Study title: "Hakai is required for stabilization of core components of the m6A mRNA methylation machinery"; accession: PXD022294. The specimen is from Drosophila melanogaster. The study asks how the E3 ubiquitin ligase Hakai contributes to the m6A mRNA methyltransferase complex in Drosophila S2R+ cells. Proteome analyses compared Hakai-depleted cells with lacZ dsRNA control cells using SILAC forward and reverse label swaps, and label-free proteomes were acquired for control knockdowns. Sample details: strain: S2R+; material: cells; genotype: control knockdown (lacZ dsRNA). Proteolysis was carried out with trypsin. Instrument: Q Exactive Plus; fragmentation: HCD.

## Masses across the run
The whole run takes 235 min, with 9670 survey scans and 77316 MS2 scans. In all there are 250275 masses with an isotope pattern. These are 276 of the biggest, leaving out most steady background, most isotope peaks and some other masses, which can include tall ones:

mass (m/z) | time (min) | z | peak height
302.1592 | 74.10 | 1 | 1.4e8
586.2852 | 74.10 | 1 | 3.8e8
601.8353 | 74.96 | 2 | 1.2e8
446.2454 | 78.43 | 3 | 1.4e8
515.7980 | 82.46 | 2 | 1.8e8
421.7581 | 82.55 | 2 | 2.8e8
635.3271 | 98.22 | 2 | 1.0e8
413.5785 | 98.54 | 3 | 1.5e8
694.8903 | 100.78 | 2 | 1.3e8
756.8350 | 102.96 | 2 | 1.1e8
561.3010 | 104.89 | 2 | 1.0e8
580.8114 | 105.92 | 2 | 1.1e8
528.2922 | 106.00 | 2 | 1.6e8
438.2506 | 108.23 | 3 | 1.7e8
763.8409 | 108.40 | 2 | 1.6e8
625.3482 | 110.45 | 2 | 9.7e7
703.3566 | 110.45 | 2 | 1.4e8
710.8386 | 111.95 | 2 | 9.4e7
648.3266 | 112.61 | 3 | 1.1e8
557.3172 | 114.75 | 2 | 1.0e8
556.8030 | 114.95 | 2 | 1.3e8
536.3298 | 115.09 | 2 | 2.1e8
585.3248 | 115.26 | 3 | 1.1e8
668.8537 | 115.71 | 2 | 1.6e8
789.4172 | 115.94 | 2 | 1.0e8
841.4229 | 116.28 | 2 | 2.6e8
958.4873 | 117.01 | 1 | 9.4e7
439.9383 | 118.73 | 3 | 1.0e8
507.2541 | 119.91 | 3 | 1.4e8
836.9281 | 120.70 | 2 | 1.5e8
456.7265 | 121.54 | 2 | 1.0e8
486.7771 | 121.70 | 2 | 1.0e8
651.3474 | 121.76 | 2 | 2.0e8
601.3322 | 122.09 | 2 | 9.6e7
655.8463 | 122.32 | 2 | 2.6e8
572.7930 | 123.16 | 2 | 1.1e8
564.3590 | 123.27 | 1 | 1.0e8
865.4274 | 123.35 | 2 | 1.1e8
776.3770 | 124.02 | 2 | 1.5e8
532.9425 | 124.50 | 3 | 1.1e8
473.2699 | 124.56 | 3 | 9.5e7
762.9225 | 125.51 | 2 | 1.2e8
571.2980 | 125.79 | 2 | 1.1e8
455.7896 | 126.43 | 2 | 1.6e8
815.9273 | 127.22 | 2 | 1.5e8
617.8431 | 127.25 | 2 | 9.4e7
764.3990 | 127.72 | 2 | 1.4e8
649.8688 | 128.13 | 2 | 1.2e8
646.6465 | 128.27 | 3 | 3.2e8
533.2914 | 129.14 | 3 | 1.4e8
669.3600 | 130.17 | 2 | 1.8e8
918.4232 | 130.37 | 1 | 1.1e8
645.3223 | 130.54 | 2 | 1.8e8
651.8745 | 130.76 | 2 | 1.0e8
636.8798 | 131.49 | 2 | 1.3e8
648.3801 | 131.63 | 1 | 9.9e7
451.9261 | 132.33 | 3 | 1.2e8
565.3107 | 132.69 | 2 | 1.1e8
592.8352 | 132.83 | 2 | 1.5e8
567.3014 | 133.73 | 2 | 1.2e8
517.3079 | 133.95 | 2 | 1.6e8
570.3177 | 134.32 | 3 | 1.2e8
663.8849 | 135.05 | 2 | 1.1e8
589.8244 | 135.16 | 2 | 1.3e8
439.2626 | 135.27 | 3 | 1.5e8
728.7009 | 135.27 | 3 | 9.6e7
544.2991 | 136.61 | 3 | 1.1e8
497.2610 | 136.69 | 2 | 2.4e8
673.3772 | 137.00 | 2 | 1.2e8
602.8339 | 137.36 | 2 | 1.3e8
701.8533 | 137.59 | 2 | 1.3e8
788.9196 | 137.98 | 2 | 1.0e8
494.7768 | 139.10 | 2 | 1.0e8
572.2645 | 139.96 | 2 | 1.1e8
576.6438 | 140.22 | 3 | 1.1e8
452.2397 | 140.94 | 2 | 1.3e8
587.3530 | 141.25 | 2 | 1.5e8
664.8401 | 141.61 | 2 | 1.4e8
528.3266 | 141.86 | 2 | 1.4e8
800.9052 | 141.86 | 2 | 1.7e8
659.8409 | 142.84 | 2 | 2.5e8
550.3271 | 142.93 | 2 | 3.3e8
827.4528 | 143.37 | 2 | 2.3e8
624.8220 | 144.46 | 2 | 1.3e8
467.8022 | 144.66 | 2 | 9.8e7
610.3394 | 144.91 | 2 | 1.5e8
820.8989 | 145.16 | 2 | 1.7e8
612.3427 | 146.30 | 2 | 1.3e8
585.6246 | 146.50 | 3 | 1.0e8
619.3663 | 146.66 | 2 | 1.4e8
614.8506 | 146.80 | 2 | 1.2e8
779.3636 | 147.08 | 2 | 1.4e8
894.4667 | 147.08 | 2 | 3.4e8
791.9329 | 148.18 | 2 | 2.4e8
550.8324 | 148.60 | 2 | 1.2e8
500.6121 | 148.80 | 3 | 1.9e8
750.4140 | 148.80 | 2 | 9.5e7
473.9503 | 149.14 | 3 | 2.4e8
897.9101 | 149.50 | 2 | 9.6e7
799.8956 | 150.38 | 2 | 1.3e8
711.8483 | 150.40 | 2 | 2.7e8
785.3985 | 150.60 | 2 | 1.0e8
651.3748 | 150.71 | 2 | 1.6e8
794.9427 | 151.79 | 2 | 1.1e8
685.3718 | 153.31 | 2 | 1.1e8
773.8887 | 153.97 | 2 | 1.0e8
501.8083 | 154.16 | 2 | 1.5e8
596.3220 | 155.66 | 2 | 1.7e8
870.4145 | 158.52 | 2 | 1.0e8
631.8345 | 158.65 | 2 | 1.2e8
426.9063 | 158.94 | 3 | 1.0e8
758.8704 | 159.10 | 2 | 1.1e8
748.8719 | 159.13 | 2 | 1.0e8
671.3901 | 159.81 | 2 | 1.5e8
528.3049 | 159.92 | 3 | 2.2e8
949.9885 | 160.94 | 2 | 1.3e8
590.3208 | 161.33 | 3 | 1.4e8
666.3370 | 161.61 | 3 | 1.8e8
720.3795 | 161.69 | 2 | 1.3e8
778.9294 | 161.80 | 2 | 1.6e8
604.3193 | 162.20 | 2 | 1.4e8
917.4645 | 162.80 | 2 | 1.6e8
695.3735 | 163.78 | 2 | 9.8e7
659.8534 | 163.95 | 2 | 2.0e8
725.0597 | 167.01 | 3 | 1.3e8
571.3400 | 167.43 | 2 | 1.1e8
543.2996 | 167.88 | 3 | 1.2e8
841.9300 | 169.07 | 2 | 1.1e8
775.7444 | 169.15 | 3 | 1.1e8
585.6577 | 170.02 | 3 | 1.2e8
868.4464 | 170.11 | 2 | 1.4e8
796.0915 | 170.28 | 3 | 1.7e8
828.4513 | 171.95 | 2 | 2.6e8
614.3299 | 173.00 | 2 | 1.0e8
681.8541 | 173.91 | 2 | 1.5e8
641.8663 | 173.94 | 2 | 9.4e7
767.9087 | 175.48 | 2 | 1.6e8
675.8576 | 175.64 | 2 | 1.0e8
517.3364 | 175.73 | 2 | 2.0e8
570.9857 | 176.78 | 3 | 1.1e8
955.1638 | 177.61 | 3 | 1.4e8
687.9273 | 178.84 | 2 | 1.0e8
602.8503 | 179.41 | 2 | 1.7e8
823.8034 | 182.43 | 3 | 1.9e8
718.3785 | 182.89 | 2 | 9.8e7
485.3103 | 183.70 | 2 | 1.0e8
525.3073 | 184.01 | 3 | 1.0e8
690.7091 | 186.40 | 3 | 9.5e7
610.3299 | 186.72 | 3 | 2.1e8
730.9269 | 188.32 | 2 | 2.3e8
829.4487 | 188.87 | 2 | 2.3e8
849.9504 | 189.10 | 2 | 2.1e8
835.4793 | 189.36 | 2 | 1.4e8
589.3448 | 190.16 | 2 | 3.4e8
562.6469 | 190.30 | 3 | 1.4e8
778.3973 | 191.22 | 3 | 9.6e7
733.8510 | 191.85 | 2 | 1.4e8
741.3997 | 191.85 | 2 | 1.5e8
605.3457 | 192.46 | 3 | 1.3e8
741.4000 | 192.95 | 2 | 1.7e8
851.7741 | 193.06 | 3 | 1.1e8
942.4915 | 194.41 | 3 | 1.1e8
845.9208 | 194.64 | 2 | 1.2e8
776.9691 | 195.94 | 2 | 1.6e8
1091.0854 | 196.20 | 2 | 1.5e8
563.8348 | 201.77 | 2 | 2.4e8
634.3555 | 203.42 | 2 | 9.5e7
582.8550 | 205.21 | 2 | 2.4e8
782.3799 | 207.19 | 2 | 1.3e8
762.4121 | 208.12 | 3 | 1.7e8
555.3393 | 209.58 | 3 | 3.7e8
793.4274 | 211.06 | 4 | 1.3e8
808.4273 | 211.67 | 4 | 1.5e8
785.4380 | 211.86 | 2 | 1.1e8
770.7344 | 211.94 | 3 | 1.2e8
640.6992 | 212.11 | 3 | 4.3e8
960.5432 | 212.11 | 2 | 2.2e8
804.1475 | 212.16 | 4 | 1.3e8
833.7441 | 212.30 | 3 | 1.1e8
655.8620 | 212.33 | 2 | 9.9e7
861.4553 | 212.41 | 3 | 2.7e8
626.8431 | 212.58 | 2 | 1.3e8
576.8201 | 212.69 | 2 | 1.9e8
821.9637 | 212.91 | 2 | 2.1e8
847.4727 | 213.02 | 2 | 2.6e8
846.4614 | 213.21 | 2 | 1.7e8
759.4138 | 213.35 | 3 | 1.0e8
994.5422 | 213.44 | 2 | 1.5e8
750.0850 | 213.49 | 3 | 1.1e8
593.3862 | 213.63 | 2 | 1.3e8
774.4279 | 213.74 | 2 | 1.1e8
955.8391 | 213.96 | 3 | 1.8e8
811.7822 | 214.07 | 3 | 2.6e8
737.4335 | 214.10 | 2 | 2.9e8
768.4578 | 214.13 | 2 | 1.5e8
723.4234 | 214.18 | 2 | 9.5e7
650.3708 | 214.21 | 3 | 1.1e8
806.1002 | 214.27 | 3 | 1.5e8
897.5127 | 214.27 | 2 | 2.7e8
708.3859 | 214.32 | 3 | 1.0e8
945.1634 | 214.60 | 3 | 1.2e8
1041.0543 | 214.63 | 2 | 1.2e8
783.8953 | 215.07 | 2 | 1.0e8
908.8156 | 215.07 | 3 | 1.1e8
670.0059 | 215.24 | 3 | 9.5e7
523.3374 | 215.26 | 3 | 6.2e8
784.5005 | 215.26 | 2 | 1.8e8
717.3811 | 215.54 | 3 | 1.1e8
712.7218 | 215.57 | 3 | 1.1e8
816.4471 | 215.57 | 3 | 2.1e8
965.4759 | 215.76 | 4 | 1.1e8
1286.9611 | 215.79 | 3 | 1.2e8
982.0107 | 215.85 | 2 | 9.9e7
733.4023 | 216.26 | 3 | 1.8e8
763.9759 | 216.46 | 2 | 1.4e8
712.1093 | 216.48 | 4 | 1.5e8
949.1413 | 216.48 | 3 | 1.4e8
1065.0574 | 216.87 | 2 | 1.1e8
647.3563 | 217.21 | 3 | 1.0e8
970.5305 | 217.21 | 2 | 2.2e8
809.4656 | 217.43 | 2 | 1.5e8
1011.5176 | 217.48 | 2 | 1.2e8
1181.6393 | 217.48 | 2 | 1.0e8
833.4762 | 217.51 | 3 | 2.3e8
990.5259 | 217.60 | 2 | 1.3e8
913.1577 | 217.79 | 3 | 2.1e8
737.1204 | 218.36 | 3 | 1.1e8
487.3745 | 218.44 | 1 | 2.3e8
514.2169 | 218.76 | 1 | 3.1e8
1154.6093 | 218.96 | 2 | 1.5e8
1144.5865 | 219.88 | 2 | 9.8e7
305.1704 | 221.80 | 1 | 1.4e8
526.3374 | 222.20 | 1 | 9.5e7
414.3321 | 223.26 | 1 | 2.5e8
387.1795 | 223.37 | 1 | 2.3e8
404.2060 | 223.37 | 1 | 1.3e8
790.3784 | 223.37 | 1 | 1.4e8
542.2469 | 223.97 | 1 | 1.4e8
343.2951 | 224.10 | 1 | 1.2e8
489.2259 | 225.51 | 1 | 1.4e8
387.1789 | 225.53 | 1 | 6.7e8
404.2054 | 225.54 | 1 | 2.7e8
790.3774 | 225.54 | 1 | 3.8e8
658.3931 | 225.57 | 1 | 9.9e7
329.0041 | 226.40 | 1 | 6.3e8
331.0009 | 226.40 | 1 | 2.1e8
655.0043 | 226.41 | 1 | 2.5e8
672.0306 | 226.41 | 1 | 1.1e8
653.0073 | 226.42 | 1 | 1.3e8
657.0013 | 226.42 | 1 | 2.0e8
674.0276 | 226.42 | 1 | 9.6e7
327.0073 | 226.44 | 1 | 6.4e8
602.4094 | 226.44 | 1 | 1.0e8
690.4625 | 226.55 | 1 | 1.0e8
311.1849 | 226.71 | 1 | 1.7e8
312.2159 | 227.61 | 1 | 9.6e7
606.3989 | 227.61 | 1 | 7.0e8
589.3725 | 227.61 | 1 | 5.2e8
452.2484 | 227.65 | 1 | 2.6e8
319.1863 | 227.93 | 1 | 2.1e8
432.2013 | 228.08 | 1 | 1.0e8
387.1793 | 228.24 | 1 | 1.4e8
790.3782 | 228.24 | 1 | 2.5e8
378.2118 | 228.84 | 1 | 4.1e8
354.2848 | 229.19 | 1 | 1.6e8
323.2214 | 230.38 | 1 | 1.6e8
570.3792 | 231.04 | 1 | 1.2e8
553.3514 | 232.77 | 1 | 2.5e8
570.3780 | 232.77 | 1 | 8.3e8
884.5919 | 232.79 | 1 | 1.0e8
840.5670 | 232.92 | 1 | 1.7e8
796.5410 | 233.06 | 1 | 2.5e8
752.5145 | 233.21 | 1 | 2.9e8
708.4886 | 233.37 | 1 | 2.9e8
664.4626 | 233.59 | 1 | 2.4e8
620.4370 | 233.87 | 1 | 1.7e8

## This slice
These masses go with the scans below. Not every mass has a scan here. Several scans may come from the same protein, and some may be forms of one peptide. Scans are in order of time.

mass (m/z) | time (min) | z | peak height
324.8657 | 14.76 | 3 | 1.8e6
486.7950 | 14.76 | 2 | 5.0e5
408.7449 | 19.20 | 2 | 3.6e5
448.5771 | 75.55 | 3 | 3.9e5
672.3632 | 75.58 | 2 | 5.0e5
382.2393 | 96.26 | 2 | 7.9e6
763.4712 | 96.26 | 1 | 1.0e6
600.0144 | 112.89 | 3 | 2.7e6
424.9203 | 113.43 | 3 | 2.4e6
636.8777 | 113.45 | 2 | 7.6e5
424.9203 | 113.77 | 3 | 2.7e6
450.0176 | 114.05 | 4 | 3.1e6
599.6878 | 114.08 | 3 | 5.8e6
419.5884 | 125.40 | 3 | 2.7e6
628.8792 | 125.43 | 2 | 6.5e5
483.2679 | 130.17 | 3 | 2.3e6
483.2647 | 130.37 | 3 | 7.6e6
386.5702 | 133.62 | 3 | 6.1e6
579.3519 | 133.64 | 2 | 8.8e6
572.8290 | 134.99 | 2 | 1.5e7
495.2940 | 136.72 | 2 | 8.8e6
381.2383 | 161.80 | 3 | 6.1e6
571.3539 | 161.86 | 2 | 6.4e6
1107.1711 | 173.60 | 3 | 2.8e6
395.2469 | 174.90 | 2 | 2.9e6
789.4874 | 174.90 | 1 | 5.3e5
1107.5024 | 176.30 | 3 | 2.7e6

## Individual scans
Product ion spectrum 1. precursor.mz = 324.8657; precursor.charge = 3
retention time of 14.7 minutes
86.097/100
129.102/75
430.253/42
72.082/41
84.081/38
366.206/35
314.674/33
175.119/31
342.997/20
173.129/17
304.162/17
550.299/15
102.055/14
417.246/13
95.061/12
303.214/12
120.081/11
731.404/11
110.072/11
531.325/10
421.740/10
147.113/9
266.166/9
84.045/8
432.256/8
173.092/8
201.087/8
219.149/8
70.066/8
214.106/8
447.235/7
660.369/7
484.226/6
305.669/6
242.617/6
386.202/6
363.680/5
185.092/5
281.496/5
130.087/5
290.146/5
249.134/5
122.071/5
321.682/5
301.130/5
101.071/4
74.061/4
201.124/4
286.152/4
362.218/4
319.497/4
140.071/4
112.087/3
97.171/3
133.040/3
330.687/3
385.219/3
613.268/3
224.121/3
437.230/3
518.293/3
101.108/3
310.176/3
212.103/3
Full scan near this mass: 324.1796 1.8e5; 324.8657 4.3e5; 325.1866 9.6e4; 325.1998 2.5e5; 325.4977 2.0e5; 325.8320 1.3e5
Labelled peaks:
  72.082 immonium V
  84.045 immonium E-H2O
  84.081 immonium K-NH3
  86.097 immonium L/I
  101.108 immonium K
  102.055 immonium E
  112.087 immonium R-NH3
  173.092 int. AE-CO
  175.119 y1+
  201.087 int. AE
  266.166 y4++
  303.214 y2+
  321.682 y5-H2O++
  330.687 y5++
  366.206 y6++
  421.740 y7-NH3++
  430.253 y7++
  432.256 y3+
  531.325 y4+
  660.369 y5+
  731.404 y6+
Proposed sequence: LKAEVEKR
Reliability: confident, 99%
From: Chromatin-remodeling complex ATPase chain Iswi (Iswi, Q24368)

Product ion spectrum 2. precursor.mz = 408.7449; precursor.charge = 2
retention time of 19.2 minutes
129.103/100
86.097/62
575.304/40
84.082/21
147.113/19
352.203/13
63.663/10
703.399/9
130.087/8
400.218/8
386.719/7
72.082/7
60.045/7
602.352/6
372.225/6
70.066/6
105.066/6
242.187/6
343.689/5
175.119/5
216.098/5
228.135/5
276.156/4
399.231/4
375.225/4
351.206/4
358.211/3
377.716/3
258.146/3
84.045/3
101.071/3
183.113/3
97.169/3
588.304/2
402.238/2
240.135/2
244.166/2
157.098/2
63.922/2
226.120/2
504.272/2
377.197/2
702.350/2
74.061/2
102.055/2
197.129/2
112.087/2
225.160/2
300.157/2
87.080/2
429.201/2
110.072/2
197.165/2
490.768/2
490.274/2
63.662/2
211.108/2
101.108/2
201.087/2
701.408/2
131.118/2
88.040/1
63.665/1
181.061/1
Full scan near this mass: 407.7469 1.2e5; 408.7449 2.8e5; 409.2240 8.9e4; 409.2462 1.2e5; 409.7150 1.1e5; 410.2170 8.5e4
Against scan 1, this peptide measures about 156.10 Da lighter. Shifted by that mass: that scan's y2+ to 147.113 (y1+ here), y3+ to 276.156 (y2+ here), y4+ to 375.225 (y3+ here), y5+ to 504.272 (y4+ here), y6+ to 575.304 (y5+ here).
Labelled peaks:
  72.082 immonium V
  84.045 immonium E-H2O
  84.082 immonium K-NH3
  86.097 immonium L/I
  101.108 immonium K
  102.055 immonium E
  129.103 y1-H2O+
  130.087 y1-NH3+
  147.113 y1+
  201.087 int. AE
  225.160 b2-NH3+
  242.187 b2+
  258.146 y2-H2O+
  276.156 y2+
  300.157 int. AEV
  343.689 y6-NH3++
  352.203 y6++
  375.225 y3+
  429.201 int. AEVE
  504.272 y4+
  575.304 y5+
  703.399 y6+
Proposed sequence: LKAEVEK
Reliability: confident, 99%
From: Chromatin-remodeling complex ATPase chain Iswi (Iswi, Q24368)

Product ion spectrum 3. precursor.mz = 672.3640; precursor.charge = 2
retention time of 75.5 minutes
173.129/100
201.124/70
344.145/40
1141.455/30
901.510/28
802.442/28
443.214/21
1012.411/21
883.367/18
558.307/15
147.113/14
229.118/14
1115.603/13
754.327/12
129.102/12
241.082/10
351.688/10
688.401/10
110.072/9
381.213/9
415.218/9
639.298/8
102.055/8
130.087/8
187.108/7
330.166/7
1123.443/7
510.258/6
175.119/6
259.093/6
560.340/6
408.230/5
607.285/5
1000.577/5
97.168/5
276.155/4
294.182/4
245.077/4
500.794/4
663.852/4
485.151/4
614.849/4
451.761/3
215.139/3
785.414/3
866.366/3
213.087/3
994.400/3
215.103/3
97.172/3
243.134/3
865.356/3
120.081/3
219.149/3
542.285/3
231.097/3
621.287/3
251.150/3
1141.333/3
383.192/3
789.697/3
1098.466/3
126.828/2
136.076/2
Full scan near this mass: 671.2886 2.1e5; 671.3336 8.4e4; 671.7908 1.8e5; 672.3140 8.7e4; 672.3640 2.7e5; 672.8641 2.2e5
Labelled peaks:
  102.055 immonium E
  129.102 y1-H2O+
  130.087 y1-NH3+
  147.113 y1+
  187.108 int. DV-CO
  201.124 a2+
  215.103 int. DV
  229.118 b2+
  276.155 y2+
  344.145 b3+
  415.218 a4+
  443.214 b4+
  500.794 y10++
  542.285 b5+
  558.307 y11++
  560.340 y5+
  614.849 y12++
  639.298 b6-NH3+
  663.852 precursor-NH3++
  688.401 y7+
  785.414 y8-NH3+
  802.442 y8+
  901.510 y9+
  1000.577 y10+
  1115.603 y11+
Proposed sequence: DIDVVNGAGKVEK
Reliability: confident, 99%
From: Chromatin-remodeling complex ATPase chain Iswi (Iswi, Q24368)
Likely interfering peptide: SLEEEDEESFK/2 at m/z 671.29, with y2+ 294.182, b3+ 330.166, y3+ 381.213, y4+ 510.258, y6+ 754.327, y7+ 883.367, y8+ 1012.411, y9+ 1141.455

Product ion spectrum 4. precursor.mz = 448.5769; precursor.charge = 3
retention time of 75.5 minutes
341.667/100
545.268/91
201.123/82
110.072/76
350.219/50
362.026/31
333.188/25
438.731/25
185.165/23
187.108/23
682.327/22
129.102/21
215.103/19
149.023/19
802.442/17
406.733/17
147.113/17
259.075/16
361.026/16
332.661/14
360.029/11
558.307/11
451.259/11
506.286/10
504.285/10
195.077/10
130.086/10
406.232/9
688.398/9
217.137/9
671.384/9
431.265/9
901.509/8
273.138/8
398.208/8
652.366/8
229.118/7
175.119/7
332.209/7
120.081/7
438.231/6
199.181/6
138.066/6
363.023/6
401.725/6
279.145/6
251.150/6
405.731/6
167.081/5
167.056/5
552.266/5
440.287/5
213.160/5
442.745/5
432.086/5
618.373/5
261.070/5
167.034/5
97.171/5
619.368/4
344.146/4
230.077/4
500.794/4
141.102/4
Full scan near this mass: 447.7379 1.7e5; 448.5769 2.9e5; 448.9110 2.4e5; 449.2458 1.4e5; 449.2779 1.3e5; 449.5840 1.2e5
The same neutral mass as scan 3, in a different charge state and at about the same time. Shared peaks include scan 3's b2+, b3+, y1+, y7+, y8+, y9+, y10++ and y11++.
Labelled peaks:
  129.102 y1-H2O+
  130.086 y1-NH3+
  147.113 y1+
  201.123 a2+
  229.118 b2+
  344.146 b3+
  401.725 y8++
  442.745 y9-NH3++
  451.259 y9++
  500.794 y10++
  558.307 y11++
  688.398 y7+
  802.442 y8+
  901.509 y9+
Proposed sequence: DIDVVNGAGKVEK
Reliability: confident, 99%
From: Chromatin-remodeling complex ATPase chain Iswi (Iswi, Q24368)

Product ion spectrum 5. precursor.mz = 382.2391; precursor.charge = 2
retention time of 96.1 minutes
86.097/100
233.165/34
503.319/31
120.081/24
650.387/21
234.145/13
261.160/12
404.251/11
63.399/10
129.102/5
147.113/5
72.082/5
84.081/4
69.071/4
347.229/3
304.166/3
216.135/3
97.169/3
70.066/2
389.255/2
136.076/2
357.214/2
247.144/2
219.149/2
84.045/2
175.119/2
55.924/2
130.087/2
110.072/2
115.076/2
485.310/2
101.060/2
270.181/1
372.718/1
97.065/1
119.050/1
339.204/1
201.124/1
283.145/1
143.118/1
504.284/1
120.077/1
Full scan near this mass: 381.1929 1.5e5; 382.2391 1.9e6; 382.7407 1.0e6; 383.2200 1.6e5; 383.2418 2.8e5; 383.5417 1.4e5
Labelled peaks:
  72.082 immonium V
  84.081 immonium K-NH3
  86.097 immonium L/I
  120.081 immonium F
  129.102 y1-H2O+
  130.087 y1-NH3+
  147.113 y1+
  201.124 int. LS
  216.135 y2-H2O+
  219.149 int. FV-CO
  233.165 a2+
  234.145 y2+
  247.144 int. FV
  261.160 b2+
  270.181 int. VGL
  304.166 int. FVG
  347.229 y3+
  357.214 int. VGLS
  404.251 y4+
  485.310 y5-H2O+
  503.319 y5+
  650.387 y6+
Proposed sequence: IFVGLSK
Reliability: confident, 99%
From: Chromatin-remodeling complex ATPase chain Iswi (Iswi, Q24368)

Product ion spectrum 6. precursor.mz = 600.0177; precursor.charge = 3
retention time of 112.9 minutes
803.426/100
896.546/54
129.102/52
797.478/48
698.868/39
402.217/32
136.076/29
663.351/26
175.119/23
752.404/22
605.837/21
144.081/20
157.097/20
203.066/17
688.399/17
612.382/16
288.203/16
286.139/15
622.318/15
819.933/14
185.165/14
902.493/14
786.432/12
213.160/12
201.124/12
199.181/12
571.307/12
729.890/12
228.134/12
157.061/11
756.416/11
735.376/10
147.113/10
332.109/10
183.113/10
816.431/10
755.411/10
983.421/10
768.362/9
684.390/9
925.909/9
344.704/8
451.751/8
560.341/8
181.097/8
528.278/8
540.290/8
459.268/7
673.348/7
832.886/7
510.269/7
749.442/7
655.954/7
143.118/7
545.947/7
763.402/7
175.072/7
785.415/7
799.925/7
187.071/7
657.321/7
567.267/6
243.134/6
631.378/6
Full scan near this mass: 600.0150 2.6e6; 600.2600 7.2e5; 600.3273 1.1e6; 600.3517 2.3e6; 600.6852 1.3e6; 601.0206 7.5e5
Against scan 3, this peptide measures about 454.32 Da heavier. The peaks in common include that scan's y1+, y5+ and y7+.
Labelled peaks:
  129.102 y1-H2O+
  147.113 y1+
  185.165 a2+
  213.160 b2+
  344.704 y7++
  402.217 y8++
  451.751 y9++
  560.341 y5+
  631.378 y6+
  688.399 y7+
  785.415 y8-H2O+
  797.478 b7+
  803.426 y8+
  896.546 b8+
  902.493 y9+
Proposed sequence: VLLKDIDVVN[Deamidated]GAGKVEK
Reliability: confident, 99%
From: Chromatin-remodeling complex ATPase chain Iswi (Iswi, Q24368)

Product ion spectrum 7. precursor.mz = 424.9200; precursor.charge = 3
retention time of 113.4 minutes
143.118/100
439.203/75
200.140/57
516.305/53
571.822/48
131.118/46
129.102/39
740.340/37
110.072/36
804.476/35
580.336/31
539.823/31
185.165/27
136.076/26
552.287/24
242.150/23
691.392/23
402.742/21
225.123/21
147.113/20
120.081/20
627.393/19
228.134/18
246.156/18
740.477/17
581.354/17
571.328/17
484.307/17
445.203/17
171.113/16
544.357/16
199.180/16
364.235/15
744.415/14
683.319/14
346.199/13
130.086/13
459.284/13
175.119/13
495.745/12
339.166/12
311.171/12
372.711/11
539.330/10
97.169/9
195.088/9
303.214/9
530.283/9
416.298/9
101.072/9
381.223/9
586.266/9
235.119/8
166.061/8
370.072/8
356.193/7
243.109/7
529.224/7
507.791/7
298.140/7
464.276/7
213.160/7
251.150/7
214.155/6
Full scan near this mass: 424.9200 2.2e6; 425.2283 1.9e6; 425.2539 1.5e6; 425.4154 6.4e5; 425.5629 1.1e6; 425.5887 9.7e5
Labelled peaks:
  101.072 immonium Q
  129.102 y1-H2O+
  130.086 y1-NH3+
  147.113 y1+
  200.140 y3-NH3++
  214.155 a2+
  225.123 b2-NH3+
  242.150 b2+
  303.214 y2+
  339.166 b3-NH3+
  346.199 y5++
  356.193 b3+
  402.742 y6++
  416.298 y3+
  459.284 y7++
  484.307 y8-CH4SO++
  507.791 y8-NH3++
  516.305 y8++
  544.357 y4+
  571.822 y9-NH3++
  580.336 y9++
  627.393 y5-CH4SO+
  691.392 y5+
  740.477 y6-CH4SO+
  804.476 y6+
Proposed sequence: LQNILM[Oxidation]QLRK
Reliability: confident, 99%
From: Chromatin-remodeling complex ATPase chain Iswi (Iswi, Q24368)

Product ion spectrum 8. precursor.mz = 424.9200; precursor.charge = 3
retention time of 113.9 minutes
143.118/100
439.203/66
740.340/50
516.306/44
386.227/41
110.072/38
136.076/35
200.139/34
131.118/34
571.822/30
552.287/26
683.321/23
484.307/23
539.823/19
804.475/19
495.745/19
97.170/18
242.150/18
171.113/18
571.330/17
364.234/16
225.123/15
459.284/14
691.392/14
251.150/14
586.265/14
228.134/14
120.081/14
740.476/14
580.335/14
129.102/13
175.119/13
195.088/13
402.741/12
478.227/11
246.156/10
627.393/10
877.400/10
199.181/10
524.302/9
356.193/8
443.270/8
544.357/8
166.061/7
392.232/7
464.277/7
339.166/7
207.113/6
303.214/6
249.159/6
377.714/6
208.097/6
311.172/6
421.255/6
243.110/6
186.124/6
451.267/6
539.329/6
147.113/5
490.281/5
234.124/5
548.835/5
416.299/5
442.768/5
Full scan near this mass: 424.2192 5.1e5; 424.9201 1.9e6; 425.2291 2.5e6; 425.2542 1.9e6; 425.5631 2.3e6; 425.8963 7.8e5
Same precursor as scan 7 and at about the same time. The peaks in common include that scan's y3+, y4+, y5+, y6+, y6++, y7++, y8++ and y9++.
Labelled peaks:
  129.102 y1-H2O+
  147.113 y1+
  200.139 y3-NH3++
  225.123 b2-NH3+
  242.150 b2+
  303.214 y2+
  339.166 b3-NH3+
  356.193 b3+
  402.741 y6++
  416.299 y3+
  451.267 b4-H2O+
  459.284 y7++
  484.307 y8-CH4SO++
  516.306 y8++
  544.357 y4+
  571.822 y9-NH3++
  580.335 y9++
  627.393 y5-CH4SO+
  691.392 y5+
  740.476 y6-CH4SO+
  804.475 y6+
Proposed sequence: LQNILM[Oxidation]QLRK
Reliability: confident, 99%
From: Chromatin-remodeling complex ATPase chain Iswi (Iswi, Q24368)
Likely interfering peptide: GLLLHGPPGC[Nethylmaleimide]GK/3 at m/z 425.23, with b2+ 171.113, y5+ 586.265, y6+ 683.321, y7+ 740.340, y8+ 877.400

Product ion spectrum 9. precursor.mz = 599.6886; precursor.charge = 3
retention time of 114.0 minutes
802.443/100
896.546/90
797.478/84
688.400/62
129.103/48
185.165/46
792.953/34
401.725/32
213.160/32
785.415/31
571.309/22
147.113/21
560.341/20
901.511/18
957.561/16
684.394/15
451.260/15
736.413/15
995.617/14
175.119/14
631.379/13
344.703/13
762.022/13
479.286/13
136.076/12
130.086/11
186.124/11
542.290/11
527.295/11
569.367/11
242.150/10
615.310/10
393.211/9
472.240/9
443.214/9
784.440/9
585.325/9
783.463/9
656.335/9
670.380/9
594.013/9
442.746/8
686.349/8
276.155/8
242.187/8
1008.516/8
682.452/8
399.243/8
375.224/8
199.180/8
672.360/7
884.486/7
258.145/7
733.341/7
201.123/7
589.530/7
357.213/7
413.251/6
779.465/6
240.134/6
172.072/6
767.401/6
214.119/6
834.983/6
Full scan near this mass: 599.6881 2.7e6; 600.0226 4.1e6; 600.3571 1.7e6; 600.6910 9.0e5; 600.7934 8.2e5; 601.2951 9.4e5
Against scan 6, the neutral mass is about 0.99 Da lighter. Recurring here: scan 6's b2+, b7+, b8+, y1+, y5+, y6+, y7+ and y7++. Shifted by that mass, divided by the ion's charge: scan 6's y8+ to 802.443, y8++ to 401.725, y9+ to 901.511, y9++ to 451.260.
Labelled peaks:
  129.103 y1-H2O+
  130.086 y1-NH3+
  147.113 y1+
  172.072 int. NG
  185.165 a2+
  186.124 int. GK
  213.160 b2+
  214.119 int. VN
  242.187 int. LK
  258.145 y2-H2O+
  276.155 y2+
  344.703 y7++
  357.213 y3-H2O+
  375.224 y3+
  393.211 y8-NH3++
  399.243 b7++
  401.725 y8++
  442.746 y9-NH3++
  443.214 int. DIDV
  451.260 y9++
  472.240 int. KDID
  560.341 y5+
  569.367 b5+
  594.013 precursor-NH3+++
  631.379 y6+
  672.360 y13++
  682.452 b6+
  688.400 y7+
  736.413 y14++
  779.465 b7-H2O+
  785.415 y8-NH3+
  792.953 y15++
  797.478 b7+
  802.443 y8+
  884.486 y9-NH3+
  896.546 b8+
  901.511 y9+
  995.617 b9+
Proposed sequence: VLLKDIDVVNGAGKVEK
Reliability: confident, 99%
From: Chromatin-remodeling complex ATPase chain Iswi (Iswi, Q24368)

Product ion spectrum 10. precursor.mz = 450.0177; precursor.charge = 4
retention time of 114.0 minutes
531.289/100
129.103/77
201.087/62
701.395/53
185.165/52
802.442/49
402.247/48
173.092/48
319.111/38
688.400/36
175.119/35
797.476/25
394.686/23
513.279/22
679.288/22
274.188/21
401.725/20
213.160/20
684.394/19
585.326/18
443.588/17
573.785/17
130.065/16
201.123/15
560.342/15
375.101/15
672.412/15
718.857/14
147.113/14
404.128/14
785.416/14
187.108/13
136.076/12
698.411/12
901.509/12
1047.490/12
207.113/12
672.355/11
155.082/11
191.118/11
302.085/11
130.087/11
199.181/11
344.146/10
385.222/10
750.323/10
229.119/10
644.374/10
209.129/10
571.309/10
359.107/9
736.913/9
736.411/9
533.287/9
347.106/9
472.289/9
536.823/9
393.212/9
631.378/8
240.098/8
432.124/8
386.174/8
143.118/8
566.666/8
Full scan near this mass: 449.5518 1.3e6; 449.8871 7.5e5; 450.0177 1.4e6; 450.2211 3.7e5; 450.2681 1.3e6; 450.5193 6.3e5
Same neutral mass as scan 9, in a different charge state and at about the same time. Shared peaks include that scan's y1+, y5+, y6+, y7+, y8+, y8++, y9+ and y14++.
Labelled peaks:
  129.103 y1-H2O+
  130.087 y1-NH3+
  147.113 y1+
  185.165 a2+
  213.160 b2+
  344.146 int. DID
  393.212 y8-NH3++
  401.725 y8++
  560.342 y5+
  566.666 y16+++
  631.378 y6+
  688.400 y7+
  736.411 y14++
  736.913 y14++ M+1
  785.416 y8-NH3+
  797.476 b7+
  802.442 y8+
  901.509 y9+
Proposed sequence: VLLKDIDVVNGAGKVEK
Reliability: confident, 98%
From: Chromatin-remodeling complex ATPase chain Iswi (Iswi, Q24368)

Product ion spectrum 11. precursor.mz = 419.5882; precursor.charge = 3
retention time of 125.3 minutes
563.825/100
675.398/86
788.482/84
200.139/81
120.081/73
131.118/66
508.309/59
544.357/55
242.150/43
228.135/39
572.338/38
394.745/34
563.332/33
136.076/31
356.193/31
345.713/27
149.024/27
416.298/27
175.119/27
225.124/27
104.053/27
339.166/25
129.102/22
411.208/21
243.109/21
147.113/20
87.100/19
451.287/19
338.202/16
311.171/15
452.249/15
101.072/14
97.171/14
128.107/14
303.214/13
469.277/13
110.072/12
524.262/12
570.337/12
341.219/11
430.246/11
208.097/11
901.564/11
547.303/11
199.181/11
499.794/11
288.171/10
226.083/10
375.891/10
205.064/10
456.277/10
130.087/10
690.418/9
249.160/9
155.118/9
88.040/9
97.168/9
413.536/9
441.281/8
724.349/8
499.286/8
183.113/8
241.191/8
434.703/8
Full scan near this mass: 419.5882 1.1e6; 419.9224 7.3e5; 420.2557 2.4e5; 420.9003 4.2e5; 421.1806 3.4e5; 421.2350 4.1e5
Relative to scan 7, the neutral mass is about 16.00 Da lighter. Recurring here: that scan's b2+, b3+, y1+, y2+, y3+ and y4+. Shifted by that mass, divided by the ion's charge: scan 7's y5+ to 675.398, y5++ to 338.202, y6+ to 788.482, y6++ to 394.745, y7++ to 451.287.
Labelled peaks:
  101.072 immonium Q
  104.053 immonium M
  129.102 y1-H2O+
  130.087 y1-NH3+
  147.113 y1+
  200.139 y3-NH3++
  225.124 b2-NH3+
  228.135 int. NI
  242.150 b2+
  243.109 int. QN
  303.214 y2+
  338.202 y5++
  339.166 b3-NH3+
  341.219 int. NIL
  356.193 b3+
  394.745 y6++
  416.298 y3+
  441.281 a4+
  451.287 y7++
  452.249 b4-NH3+
  469.277 b4+
  499.794 y8-NH3++
  508.309 y8++
  544.357 y4+
  563.825 y9-NH3++
  572.338 y9++
  675.398 y5+
  788.482 y6+
  901.564 y7+
Proposed sequence: LQNILMQLRK
Reliability: confident, 99%
From: Chromatin-remodeling complex ATPase chain Iswi (Iswi, Q24368)

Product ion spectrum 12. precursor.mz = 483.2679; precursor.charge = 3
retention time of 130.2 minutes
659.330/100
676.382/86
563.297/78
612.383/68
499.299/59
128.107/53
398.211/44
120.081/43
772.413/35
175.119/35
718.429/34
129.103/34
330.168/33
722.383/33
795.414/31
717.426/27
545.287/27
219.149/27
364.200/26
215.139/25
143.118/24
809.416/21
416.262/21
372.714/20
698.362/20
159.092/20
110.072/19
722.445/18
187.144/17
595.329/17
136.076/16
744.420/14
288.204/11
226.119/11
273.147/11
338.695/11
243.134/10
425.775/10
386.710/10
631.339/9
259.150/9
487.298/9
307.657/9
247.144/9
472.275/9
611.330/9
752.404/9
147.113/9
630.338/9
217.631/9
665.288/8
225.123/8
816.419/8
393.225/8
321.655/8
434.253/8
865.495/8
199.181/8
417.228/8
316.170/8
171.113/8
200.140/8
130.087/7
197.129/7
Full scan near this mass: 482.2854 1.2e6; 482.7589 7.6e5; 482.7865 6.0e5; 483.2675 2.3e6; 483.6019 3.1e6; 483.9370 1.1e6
Labelled peaks:
  175.119 y1+
  273.147 b4++
  288.204 y2+
  321.655 b5-NH3++
  330.168 b5++
  338.695 y5++
  386.710 b6++
  416.262 y3+
  417.228 b3+
  434.253 y10+++
  499.299 y4-CH4SO+
  545.287 b4+
  563.297 y4+
  595.329 b5-CH4SO+
  612.383 y5-CH4SO+
  631.339 a5+
  659.330 b5+
  676.382 y5+
  744.420 a6+
  772.413 b6+
Proposed sequence: M[Oxidation]RLQNILM[Oxidation]QLR
Reliability: confident, 99%
From: Chromatin-remodeling complex ATPase chain Iswi (Iswi, Q24368)

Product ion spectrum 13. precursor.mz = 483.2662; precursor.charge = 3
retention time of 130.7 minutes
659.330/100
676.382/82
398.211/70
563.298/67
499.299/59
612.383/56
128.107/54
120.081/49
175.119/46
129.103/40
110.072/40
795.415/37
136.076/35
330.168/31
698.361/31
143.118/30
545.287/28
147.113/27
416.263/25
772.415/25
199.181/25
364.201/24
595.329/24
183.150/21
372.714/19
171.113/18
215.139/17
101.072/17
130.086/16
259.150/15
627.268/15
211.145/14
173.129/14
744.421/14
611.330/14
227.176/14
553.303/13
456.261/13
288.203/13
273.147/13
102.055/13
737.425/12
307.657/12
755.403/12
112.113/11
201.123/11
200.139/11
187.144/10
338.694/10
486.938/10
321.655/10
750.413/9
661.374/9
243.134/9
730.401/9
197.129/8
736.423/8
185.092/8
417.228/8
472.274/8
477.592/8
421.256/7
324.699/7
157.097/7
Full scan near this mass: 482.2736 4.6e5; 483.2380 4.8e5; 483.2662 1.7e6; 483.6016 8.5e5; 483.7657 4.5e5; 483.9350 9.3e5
The same precursor as scan 12. Shared peaks include that scan's b5++, b6+, y1+, y2+, y3+, y4+, y5+ and y5++.
Labelled peaks:
  101.072 immonium Q
  175.119 y1+
  273.147 b4++
  288.203 y2+
  321.655 b5-NH3++
  330.168 b5++
  338.694 y5++
  416.263 y3+
  417.228 b3+
  477.592 precursor-NH3+++
  499.299 y4-CH4SO+
  545.287 b4+
  563.298 y4+
  595.329 b5-CH4SO+
  612.383 y5-CH4SO+
  659.330 b5+
  676.382 y5+
  744.421 a6+
  772.415 b6+
Proposed sequence: M[Oxidation]RLQNILM[Oxidation]QLR
Reliability: confident, 99%
From: Chromatin-remodeling complex ATPase chain Iswi (Iswi, Q24368)

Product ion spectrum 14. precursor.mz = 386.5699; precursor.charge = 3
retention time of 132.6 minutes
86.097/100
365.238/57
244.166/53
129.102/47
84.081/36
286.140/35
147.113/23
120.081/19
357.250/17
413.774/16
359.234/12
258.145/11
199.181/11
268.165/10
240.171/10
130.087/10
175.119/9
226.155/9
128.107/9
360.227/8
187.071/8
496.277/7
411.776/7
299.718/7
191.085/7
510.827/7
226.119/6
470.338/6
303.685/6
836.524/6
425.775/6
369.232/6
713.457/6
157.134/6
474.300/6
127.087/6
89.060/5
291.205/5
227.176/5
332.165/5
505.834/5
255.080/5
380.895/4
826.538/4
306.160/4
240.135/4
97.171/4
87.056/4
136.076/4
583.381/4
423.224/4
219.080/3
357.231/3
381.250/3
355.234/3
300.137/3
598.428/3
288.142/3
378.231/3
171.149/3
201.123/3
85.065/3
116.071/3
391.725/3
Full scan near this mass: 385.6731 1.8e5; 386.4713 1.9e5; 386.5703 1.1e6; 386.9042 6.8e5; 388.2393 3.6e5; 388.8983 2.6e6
Labelled peaks:
  84.081 immonium K-NH3
  86.097 immonium L/I
  129.102 y1-H2O+
  130.087 y1-NH3+
  147.113 y1+
  191.085 a2+
  219.080 b2+
  226.155 y2-H2O+
  244.166 y2+
  268.165 b3-CH4SO+
  291.205 y5-NH3++
  299.718 y5++
  332.165 b3+
  357.231 y6++
  357.250 y3+
  365.238 precursor-CH4SO+++
  380.895 precursor-NH3+++
  381.250 b4-CH4SO+
  413.774 y7++
  470.338 y4+
  496.277 b5-CH4SO+
  505.834 y9++
  598.428 y5+
  713.457 y6+
  826.538 y7+
Proposed sequence: M[Oxidation]AILDKLLPK
Reliability: confident, 99%
From: Chromatin-remodeling complex ATPase chain Iswi (Iswi, Q24368)

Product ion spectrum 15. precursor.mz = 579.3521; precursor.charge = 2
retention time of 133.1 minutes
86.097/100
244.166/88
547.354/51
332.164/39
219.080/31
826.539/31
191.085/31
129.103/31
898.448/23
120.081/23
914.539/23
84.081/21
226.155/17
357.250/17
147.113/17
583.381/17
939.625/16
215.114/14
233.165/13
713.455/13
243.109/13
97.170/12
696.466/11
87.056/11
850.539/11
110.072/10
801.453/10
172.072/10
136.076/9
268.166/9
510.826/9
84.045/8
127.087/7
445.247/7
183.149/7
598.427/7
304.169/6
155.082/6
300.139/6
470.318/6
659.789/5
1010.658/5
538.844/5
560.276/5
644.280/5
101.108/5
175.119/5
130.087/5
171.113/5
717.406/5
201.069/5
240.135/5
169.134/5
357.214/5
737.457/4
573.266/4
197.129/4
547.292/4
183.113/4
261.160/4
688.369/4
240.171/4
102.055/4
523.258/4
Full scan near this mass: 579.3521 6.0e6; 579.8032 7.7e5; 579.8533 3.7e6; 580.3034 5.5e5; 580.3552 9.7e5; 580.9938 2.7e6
Same neutral mass as scan 14, in a different charge state. The peaks in common include scan 14's b2+, b3+, y1+, y2+, y3+, y5+, y6+ and y7+.
Labelled peaks:
  84.081 immonium K-NH3
  86.097 immonium L/I
  101.108 immonium K
  129.103 y1-H2O+
  130.087 y1-NH3+
  147.113 y1+
  155.082 b2-CH4SO+
  191.085 a2+
  201.069 b2-H2O+
  219.080 b2+
  226.155 y2-H2O+
  244.166 y2+
  268.166 b3-CH4SO+
  304.169 a3+
  332.164 b3+
  357.214 int. LDK
  357.250 y3+
  445.247 b4+
  470.318 y8++
  547.354 precursor-CH4SO++
  560.276 b5+
  598.427 y5+
  688.369 b6+
  713.455 y6+
  737.457 b7-CH4SO+
  801.453 b7+
  826.539 y7+
  850.539 b8-CH4SO+
  914.539 b8+
  939.625 y8+
  1010.658 y9+
Proposed sequence: M[Oxidation]AILDKLLPK
Reliability: confident, 99%
From: Chromatin-remodeling complex ATPase chain Iswi (Iswi, Q24368)

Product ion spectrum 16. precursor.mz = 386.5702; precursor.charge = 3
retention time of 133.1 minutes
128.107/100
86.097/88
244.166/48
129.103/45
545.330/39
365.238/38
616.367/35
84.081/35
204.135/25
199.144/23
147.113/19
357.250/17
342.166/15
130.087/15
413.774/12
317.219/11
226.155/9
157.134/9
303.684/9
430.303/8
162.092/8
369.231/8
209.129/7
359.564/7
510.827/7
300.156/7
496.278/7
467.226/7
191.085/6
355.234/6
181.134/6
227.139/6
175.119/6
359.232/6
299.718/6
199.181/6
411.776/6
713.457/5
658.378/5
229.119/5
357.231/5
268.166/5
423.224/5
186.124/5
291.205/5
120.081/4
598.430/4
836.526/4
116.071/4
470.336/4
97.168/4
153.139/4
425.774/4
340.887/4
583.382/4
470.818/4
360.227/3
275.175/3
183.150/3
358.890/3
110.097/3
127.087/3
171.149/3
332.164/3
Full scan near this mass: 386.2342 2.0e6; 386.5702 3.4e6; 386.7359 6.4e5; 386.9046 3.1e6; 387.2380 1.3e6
The same neutral mass as scan 15, in a different charge state and at about the same time. The peaks in common include that scan's b3+, y1+, y2+, y3+, y5+ and y6+.
Labelled peaks:
  84.081 immonium K-NH3
  86.097 immonium L/I
  129.103 y1-H2O+
  130.087 y1-NH3+
  147.113 y1+
  191.085 a2+
  226.155 y2-H2O+
  227.139 y2-NH3+
  244.166 y2+
  268.166 b3-CH4SO+
  291.205 y5-NH3++
  299.718 y5++
  332.164 b3+
  357.231 y6++
  357.250 y3+
  365.238 precursor-CH4SO+++
  413.774 y7++
  470.336 y4+
  496.278 b5-CH4SO+
  598.430 y5+
  713.457 y6+
Proposed sequence: M[Oxidation]AILDKLLPK
Reliability: confident, 99%
From: Chromatin-remodeling complex ATPase chain Iswi (Iswi, Q24368)

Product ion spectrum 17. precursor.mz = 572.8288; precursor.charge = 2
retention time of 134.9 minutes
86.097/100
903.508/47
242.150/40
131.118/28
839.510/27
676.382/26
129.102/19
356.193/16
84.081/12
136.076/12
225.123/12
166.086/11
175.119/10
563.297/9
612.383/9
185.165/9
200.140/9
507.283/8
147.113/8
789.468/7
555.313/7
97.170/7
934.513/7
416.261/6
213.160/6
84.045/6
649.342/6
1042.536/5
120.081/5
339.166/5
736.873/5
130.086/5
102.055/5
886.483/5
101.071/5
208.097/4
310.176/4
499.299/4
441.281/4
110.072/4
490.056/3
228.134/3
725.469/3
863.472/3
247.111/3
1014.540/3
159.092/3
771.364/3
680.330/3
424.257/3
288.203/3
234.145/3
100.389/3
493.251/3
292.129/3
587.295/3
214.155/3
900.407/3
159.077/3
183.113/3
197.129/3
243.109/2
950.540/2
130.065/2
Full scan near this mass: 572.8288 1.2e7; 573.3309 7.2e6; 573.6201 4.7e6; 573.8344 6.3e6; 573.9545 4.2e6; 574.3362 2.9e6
Against scan 7, this peptide measures about 128.10 Da lighter. Recurring here: scan 7's b2+ and b3+. Shifted by that mass: scan 7's y2+ to 175.119 (y1+ here), y3+ to 288.203 (y2+ here), y4+ to 416.261 (y3+ here), y5+ to 563.297 (y4+ here), y6+ to 676.382 (y5+ here).
Labelled peaks:
  84.045 immonium Q-NH3
  86.097 immonium L/I
  101.071 immonium Q
  175.119 y1+
  200.140 int. NI-CO
  214.155 a2+
  225.123 b2-NH3+
  228.134 int. NI
  242.150 b2+
  243.109 int. QN
  288.203 y2+
  339.166 b3-NH3+
  356.193 b3+
  416.261 y3+
  499.299 y4-CH4SO+
  563.297 y4+
  612.383 y5-CH4SO+
  676.382 y5+
  725.469 y6-CH4SO+
  789.468 y6+
  839.510 y7-CH4SO+
  886.483 y7-NH3+
  903.508 y7+
  1014.540 y8-NH3+
Proposed sequence: LQNILM[Oxidation]QLR
Reliability: confident, 99%
From: Chromatin-remodeling complex ATPase chain Iswi (Iswi, Q24368)

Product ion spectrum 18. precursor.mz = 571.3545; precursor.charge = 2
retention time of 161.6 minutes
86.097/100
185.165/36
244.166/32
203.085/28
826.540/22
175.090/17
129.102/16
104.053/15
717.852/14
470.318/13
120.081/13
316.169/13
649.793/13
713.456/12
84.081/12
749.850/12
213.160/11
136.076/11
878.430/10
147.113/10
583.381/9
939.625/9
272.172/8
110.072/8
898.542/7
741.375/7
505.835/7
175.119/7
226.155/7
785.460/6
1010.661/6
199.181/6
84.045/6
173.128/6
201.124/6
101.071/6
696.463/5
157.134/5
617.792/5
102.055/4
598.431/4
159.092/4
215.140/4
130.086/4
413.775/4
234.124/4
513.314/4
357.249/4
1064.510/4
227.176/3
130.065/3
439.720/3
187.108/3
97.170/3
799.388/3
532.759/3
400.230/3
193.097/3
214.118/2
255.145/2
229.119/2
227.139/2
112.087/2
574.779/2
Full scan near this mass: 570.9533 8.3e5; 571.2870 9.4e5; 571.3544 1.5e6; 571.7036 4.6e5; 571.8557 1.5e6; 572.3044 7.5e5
Compared with scan 14, the neutral mass is about 15.99 Da lighter. Recurring here: scan 14's y1+, y2+, y3+, y5+, y6+, y7+, y7++ and y9++. Moved by the same mass: that scan's b2+ to 203.085, b3+ to 316.169.
Labelled peaks:
  84.081 immonium K-NH3
  86.097 immonium L/I
  104.053 immonium M
  129.102 y1-H2O+
  130.086 y1-NH3+
  147.113 y1+
  175.090 a2+
  199.181 int. IL-CO
  201.124 int. LD-CO
  203.085 b2+
  226.155 y2-H2O+
  227.139 y2-NH3+
  227.176 int. IL
  229.119 int. LD
  244.166 y2+
  316.169 b3+
  357.249 y3+
  413.775 y7++
  470.318 y8++
  505.835 y9++
  598.431 y5+
  713.456 y6+
  785.460 b7+
  826.540 y7+
  898.542 b8+
  939.625 y8+
  1010.661 y9+
Proposed sequence: MAILDKLLPK
Reliability: confident, 99%
From: Chromatin-remodeling complex ATPase chain Iswi (Iswi, Q24368)

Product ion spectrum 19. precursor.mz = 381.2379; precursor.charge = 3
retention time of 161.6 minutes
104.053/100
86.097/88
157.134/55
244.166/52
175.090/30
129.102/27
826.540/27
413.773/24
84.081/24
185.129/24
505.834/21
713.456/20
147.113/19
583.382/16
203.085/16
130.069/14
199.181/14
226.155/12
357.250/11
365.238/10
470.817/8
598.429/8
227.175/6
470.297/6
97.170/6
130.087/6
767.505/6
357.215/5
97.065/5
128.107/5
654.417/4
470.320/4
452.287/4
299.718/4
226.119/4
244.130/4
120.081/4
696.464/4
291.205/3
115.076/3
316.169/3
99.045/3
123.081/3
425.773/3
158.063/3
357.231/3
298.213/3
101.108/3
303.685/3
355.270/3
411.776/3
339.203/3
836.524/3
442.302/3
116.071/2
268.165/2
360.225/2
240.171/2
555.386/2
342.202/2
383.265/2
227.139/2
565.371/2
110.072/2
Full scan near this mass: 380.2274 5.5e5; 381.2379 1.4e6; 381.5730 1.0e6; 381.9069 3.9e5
The same neutral mass as scan 18, in a different charge state and at about the same time. The peaks in common include that scan's y2+, y3+, y5+, y6+, y7+, y7++, y8++ and y9++.
Labelled peaks:
  84.081 immonium K-NH3
  86.097 immonium L/I
  101.108 immonium K
  104.053 immonium M
  129.102 y1-H2O+
  130.087 y1-NH3+
  147.113 y1+
  157.134 int. AI-CO
  175.090 a2+
  185.129 int. AI
  199.181 int. IL-CO
  203.085 b2+
  226.155 y2-H2O+
  227.139 y2-NH3+
  227.175 int. IL
  244.130 int. DK
  244.166 y2+
  291.205 y5-NH3++
  298.213 int. AIL
  299.718 y5++
  316.169 b3+
  342.202 int. ILD
  355.270 int. KLL
  357.215 int. LDK
  357.231 y6++
  357.250 y3+
  413.773 y7++
  470.297 int. ILDK
  470.320 y8++
  505.834 y9++
  598.429 y5+
  713.456 y6+
  826.540 y7+
Proposed sequence: MAILDKLLPK
Reliability: confident, 99%
From: Chromatin-remodeling complex ATPase chain Iswi (Iswi, Q24368)

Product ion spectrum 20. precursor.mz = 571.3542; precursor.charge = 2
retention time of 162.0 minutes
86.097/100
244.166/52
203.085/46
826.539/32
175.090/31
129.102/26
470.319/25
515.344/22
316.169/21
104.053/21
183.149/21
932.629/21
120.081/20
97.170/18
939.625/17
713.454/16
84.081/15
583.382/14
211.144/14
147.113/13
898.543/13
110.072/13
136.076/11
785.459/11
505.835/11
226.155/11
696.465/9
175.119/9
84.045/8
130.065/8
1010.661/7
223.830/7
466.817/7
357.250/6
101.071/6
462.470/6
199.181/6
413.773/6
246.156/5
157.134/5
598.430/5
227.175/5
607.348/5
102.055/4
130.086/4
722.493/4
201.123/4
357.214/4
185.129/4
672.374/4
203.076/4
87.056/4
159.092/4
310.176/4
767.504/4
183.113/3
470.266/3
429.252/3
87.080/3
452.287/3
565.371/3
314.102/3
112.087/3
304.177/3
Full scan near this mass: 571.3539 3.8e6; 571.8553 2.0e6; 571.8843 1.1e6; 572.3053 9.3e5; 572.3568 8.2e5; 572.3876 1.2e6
The same precursor as scan 18 and at about the same time. The peaks in common include that scan's y5+, y6+, y7+, y7++, y8+, y8++, y9+ and y9++.
Labelled peaks:
  84.081 immonium K-NH3
  86.097 immonium L/I
  104.053 immonium M
  129.102 y1-H2O+
  130.086 y1-NH3+
  147.113 y1+
  157.134 int. AI-CO
  175.090 a2+
  183.149 int. LP-CO
  185.129 int. AI
  199.181 int. IL-CO
  203.085 b2+
  211.144 int. LP
  226.155 y2-H2O+
  227.175 int. IL
  244.166 y2+
  316.169 b3+
  357.214 int. LDK
  357.250 y3+
  413.773 y7++
  429.252 b4+
  470.319 y8++
  505.835 y9++
  598.430 y5+
  672.374 b6+
  713.454 y6+
  785.459 b7+
  826.539 y7+
  898.543 b8+
  939.625 y8+
  1010.661 y9+
Proposed sequence: MAILDKLLPK
Reliability: confident, 99%
From: Chromatin-remodeling complex ATPase chain Iswi (Iswi, Q24368)

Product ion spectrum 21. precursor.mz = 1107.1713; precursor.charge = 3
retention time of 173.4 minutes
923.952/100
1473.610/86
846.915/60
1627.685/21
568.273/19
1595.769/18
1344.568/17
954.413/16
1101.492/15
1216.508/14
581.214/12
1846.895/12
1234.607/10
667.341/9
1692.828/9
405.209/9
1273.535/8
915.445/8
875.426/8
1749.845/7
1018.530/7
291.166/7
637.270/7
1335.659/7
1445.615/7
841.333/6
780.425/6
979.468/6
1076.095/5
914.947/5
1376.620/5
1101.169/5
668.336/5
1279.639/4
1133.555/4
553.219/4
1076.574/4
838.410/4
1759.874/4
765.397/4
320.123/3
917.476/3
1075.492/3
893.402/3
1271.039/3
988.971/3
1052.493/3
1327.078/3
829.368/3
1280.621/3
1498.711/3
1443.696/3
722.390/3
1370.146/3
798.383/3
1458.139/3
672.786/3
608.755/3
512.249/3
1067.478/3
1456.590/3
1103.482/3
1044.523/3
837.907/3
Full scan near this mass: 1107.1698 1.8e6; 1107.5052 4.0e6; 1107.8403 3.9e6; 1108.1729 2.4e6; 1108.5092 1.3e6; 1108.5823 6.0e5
Labelled peaks:
  291.166 y3+
  320.123 int. FDG
  405.209 y4+
  512.249 int. PGPPY
  553.219 a4+
  568.273 y5+
  581.214 b4+
  608.755 b9++
  637.270 b10++
  667.341 y6+
  668.336 y12++
  672.786 b11++
  780.425 y7+
  798.383 y14++
  837.907 y15-H2O++
  838.410 y15-H2O++ M+1
  841.333 b6+
  846.915 y15++
  875.426 y16++
  914.947 y17-H2O++
  915.445 y17-NH3++
  917.476 y8+
  923.952 y17++
  954.413 b7+
  979.468 y18-H2O++
  1018.530 y9+
  1052.493 y20++
  1101.169 precursor-H2O+++
  1101.492 b8+
  1133.555 y10+
  1216.508 b9+
  1234.607 y11+
  1273.535 b10+
  1327.078 b23++
  1335.659 y12+
  1344.568 b11+
  1370.146 y25++
  1376.620 b24++
  1445.615 a12+
  1456.590 b12-NH3+
  1473.610 b12+
  1498.711 y13+
  1595.769 y14+
  1627.685 b14+
  1692.828 y15+
  1749.845 y16+
  1846.895 y17+
Proposed sequence: C[Nethylmaleimide]TNHPYLFDGAEPGPPYTTDTHLVYNSGK
Reliability: confident, 99%
From: Chromatin-remodeling complex ATPase chain Iswi (Iswi, Q24368)

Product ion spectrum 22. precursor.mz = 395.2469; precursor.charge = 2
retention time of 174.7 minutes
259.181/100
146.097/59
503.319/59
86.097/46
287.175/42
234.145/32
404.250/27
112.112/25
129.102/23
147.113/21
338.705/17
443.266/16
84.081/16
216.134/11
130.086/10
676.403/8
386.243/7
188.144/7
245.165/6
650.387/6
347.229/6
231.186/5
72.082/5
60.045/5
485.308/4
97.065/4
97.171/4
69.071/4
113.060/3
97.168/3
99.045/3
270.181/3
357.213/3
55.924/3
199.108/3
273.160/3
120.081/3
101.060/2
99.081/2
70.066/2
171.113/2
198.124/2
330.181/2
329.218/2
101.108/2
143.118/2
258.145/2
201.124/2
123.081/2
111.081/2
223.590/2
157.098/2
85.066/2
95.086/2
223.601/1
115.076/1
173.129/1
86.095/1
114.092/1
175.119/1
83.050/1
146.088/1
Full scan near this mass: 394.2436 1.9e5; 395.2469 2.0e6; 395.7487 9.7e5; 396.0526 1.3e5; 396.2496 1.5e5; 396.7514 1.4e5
Relative to scan 5, this peptide measures about 26.02 Da heavier. Recurring here: scan 5's y1+, y2+, y3+, y4+, y5+ and y6+. Shifted by that mass: that scan's b2+ to 287.175.
Labelled peaks:
  60.045 immonium S
  72.082 immonium V
  84.081 immonium K-NH3
  86.097 immonium L/I
  101.108 immonium K
  112.112 a1+
  120.081 immonium F
  129.102 y1-H2O+
  130.086 y1-NH3+
  143.118 int. GL-CO
  147.113 y1+
  157.098 int. VG
  171.113 int. GL
  173.129 int. LS-CO
  201.124 int. LS
  216.134 y2-H2O+
  234.145 y2+
  258.145 int. GLS
  259.181 a2+
  270.181 int. VGL
  287.175 b2+
  329.218 y3-H2O+
  347.229 y3+
  357.213 int. VGLS
  386.243 b3+
  404.250 y4+
  443.266 b4+
  485.308 y5-H2O+
  503.319 y5+
  650.387 y6+
Proposed sequence: [Delta:H(2)C(2)]-IFVGLSK
Reliability: probable, 85%
Could also be: none of these, unlikely, 15%
From: Chromatin-remodeling complex ATPase chain Iswi (Iswi, Q24368)

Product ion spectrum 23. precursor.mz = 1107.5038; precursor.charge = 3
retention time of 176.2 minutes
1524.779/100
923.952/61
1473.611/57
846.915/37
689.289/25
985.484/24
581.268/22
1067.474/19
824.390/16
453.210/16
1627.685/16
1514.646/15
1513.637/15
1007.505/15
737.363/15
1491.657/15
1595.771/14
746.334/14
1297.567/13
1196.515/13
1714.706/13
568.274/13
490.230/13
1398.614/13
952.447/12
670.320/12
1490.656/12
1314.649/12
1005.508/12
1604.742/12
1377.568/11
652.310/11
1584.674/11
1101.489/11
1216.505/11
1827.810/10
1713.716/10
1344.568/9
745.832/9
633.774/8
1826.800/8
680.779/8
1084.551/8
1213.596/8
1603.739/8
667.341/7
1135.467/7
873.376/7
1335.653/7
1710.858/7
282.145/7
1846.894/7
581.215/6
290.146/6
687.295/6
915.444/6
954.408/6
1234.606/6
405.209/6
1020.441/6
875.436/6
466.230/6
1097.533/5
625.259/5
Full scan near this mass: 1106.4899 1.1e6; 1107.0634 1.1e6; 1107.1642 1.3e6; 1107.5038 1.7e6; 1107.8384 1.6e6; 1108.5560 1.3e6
Labelled peaks:
  405.209 y4+
  568.274 y5+
  581.215 b4+
  667.341 y6+
  846.915 y15++
  915.444 y17-NH3++
  923.952 y17++
  954.408 b7+
  1101.489 b8+
  1216.505 b9+
  1234.606 y11+
  1335.653 y12+
  1344.568 b11+
  1473.611 b12+
  1595.771 y14+
  1627.685 b14+
  1846.894 y17+
Proposed sequence: C[Nethylmaleimide]TNHPYLFDGAEPGPPYTTDTHLVYNSGK as its M+1 isotope
Reliability: confident, 99%
From: Chromatin-remodeling complex ATPase chain Iswi (Iswi, Q24368)

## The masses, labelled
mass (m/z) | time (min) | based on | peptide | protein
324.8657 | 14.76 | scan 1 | LKAEVEKR | Iswi
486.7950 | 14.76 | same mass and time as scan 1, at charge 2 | LKAEVEKR | Iswi
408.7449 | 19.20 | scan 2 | LKAEVEK | Iswi
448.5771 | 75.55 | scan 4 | DIDVVNGAGKVEK | Iswi
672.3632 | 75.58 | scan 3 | DIDVVNGAGKVEK | Iswi
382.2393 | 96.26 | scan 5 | IFVGLSK | Iswi
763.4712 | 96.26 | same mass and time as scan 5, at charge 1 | IFVGLSK | Iswi
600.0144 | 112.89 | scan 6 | VLLKDIDVVN[Deamidated]GAGKVEK | Iswi
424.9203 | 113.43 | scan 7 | LQNILM[Oxidation]QLRK | Iswi
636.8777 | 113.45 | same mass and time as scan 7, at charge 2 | LQNILM[Oxidation]QLRK | Iswi
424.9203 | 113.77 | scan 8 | LQNILM[Oxidation]QLRK | Iswi
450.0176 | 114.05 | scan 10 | VLLKDIDVVNGAGKVEK | Iswi
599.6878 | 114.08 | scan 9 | VLLKDIDVVNGAGKVEK | Iswi
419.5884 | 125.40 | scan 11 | LQNILMQLRK | Iswi
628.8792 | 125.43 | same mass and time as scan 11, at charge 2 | LQNILMQLRK | Iswi
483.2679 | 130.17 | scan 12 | M[Oxidation]RLQNILM[Oxidation]QLR | Iswi
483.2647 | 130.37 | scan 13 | M[Oxidation]RLQNILM[Oxidation]QLR | Iswi
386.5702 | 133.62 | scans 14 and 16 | M[Oxidation]AILDKLLPK | Iswi
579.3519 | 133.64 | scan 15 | M[Oxidation]AILDKLLPK | Iswi
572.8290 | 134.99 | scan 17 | LQNILM[Oxidation]QLR | Iswi
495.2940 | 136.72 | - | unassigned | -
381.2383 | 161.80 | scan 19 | MAILDKLLPK | Iswi
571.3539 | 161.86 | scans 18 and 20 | MAILDKLLPK | Iswi
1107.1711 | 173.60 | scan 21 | C[Nethylmaleimide]TNHPYLFDGAEPGPPYTTDTHLVYNSGK | Iswi
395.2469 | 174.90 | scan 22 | [Delta:H(2)C(2)]-IFVGLSK | Iswi
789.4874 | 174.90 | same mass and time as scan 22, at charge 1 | [Delta:H(2)C(2)]-IFVGLSK | Iswi
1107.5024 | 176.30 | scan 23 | C[Nethylmaleimide]TNHPYLFDGAEPGPPYTTDTHLVYNSGK as its M+1 isotope | Iswi

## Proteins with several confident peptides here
- Scans 1, 2, 3, 4, 5, 6, 7, 8, 9, 10, 11, 12, 13, 14, 15, 16, 17, 18, 19, 20, 21, 22 and 23: 10 peptides of Chromatin-remodeling complex ATPase chain Iswi (Iswi, Q24368). These scans cover residues 344-351, 360-366 and 375-442 of its 1027 residues.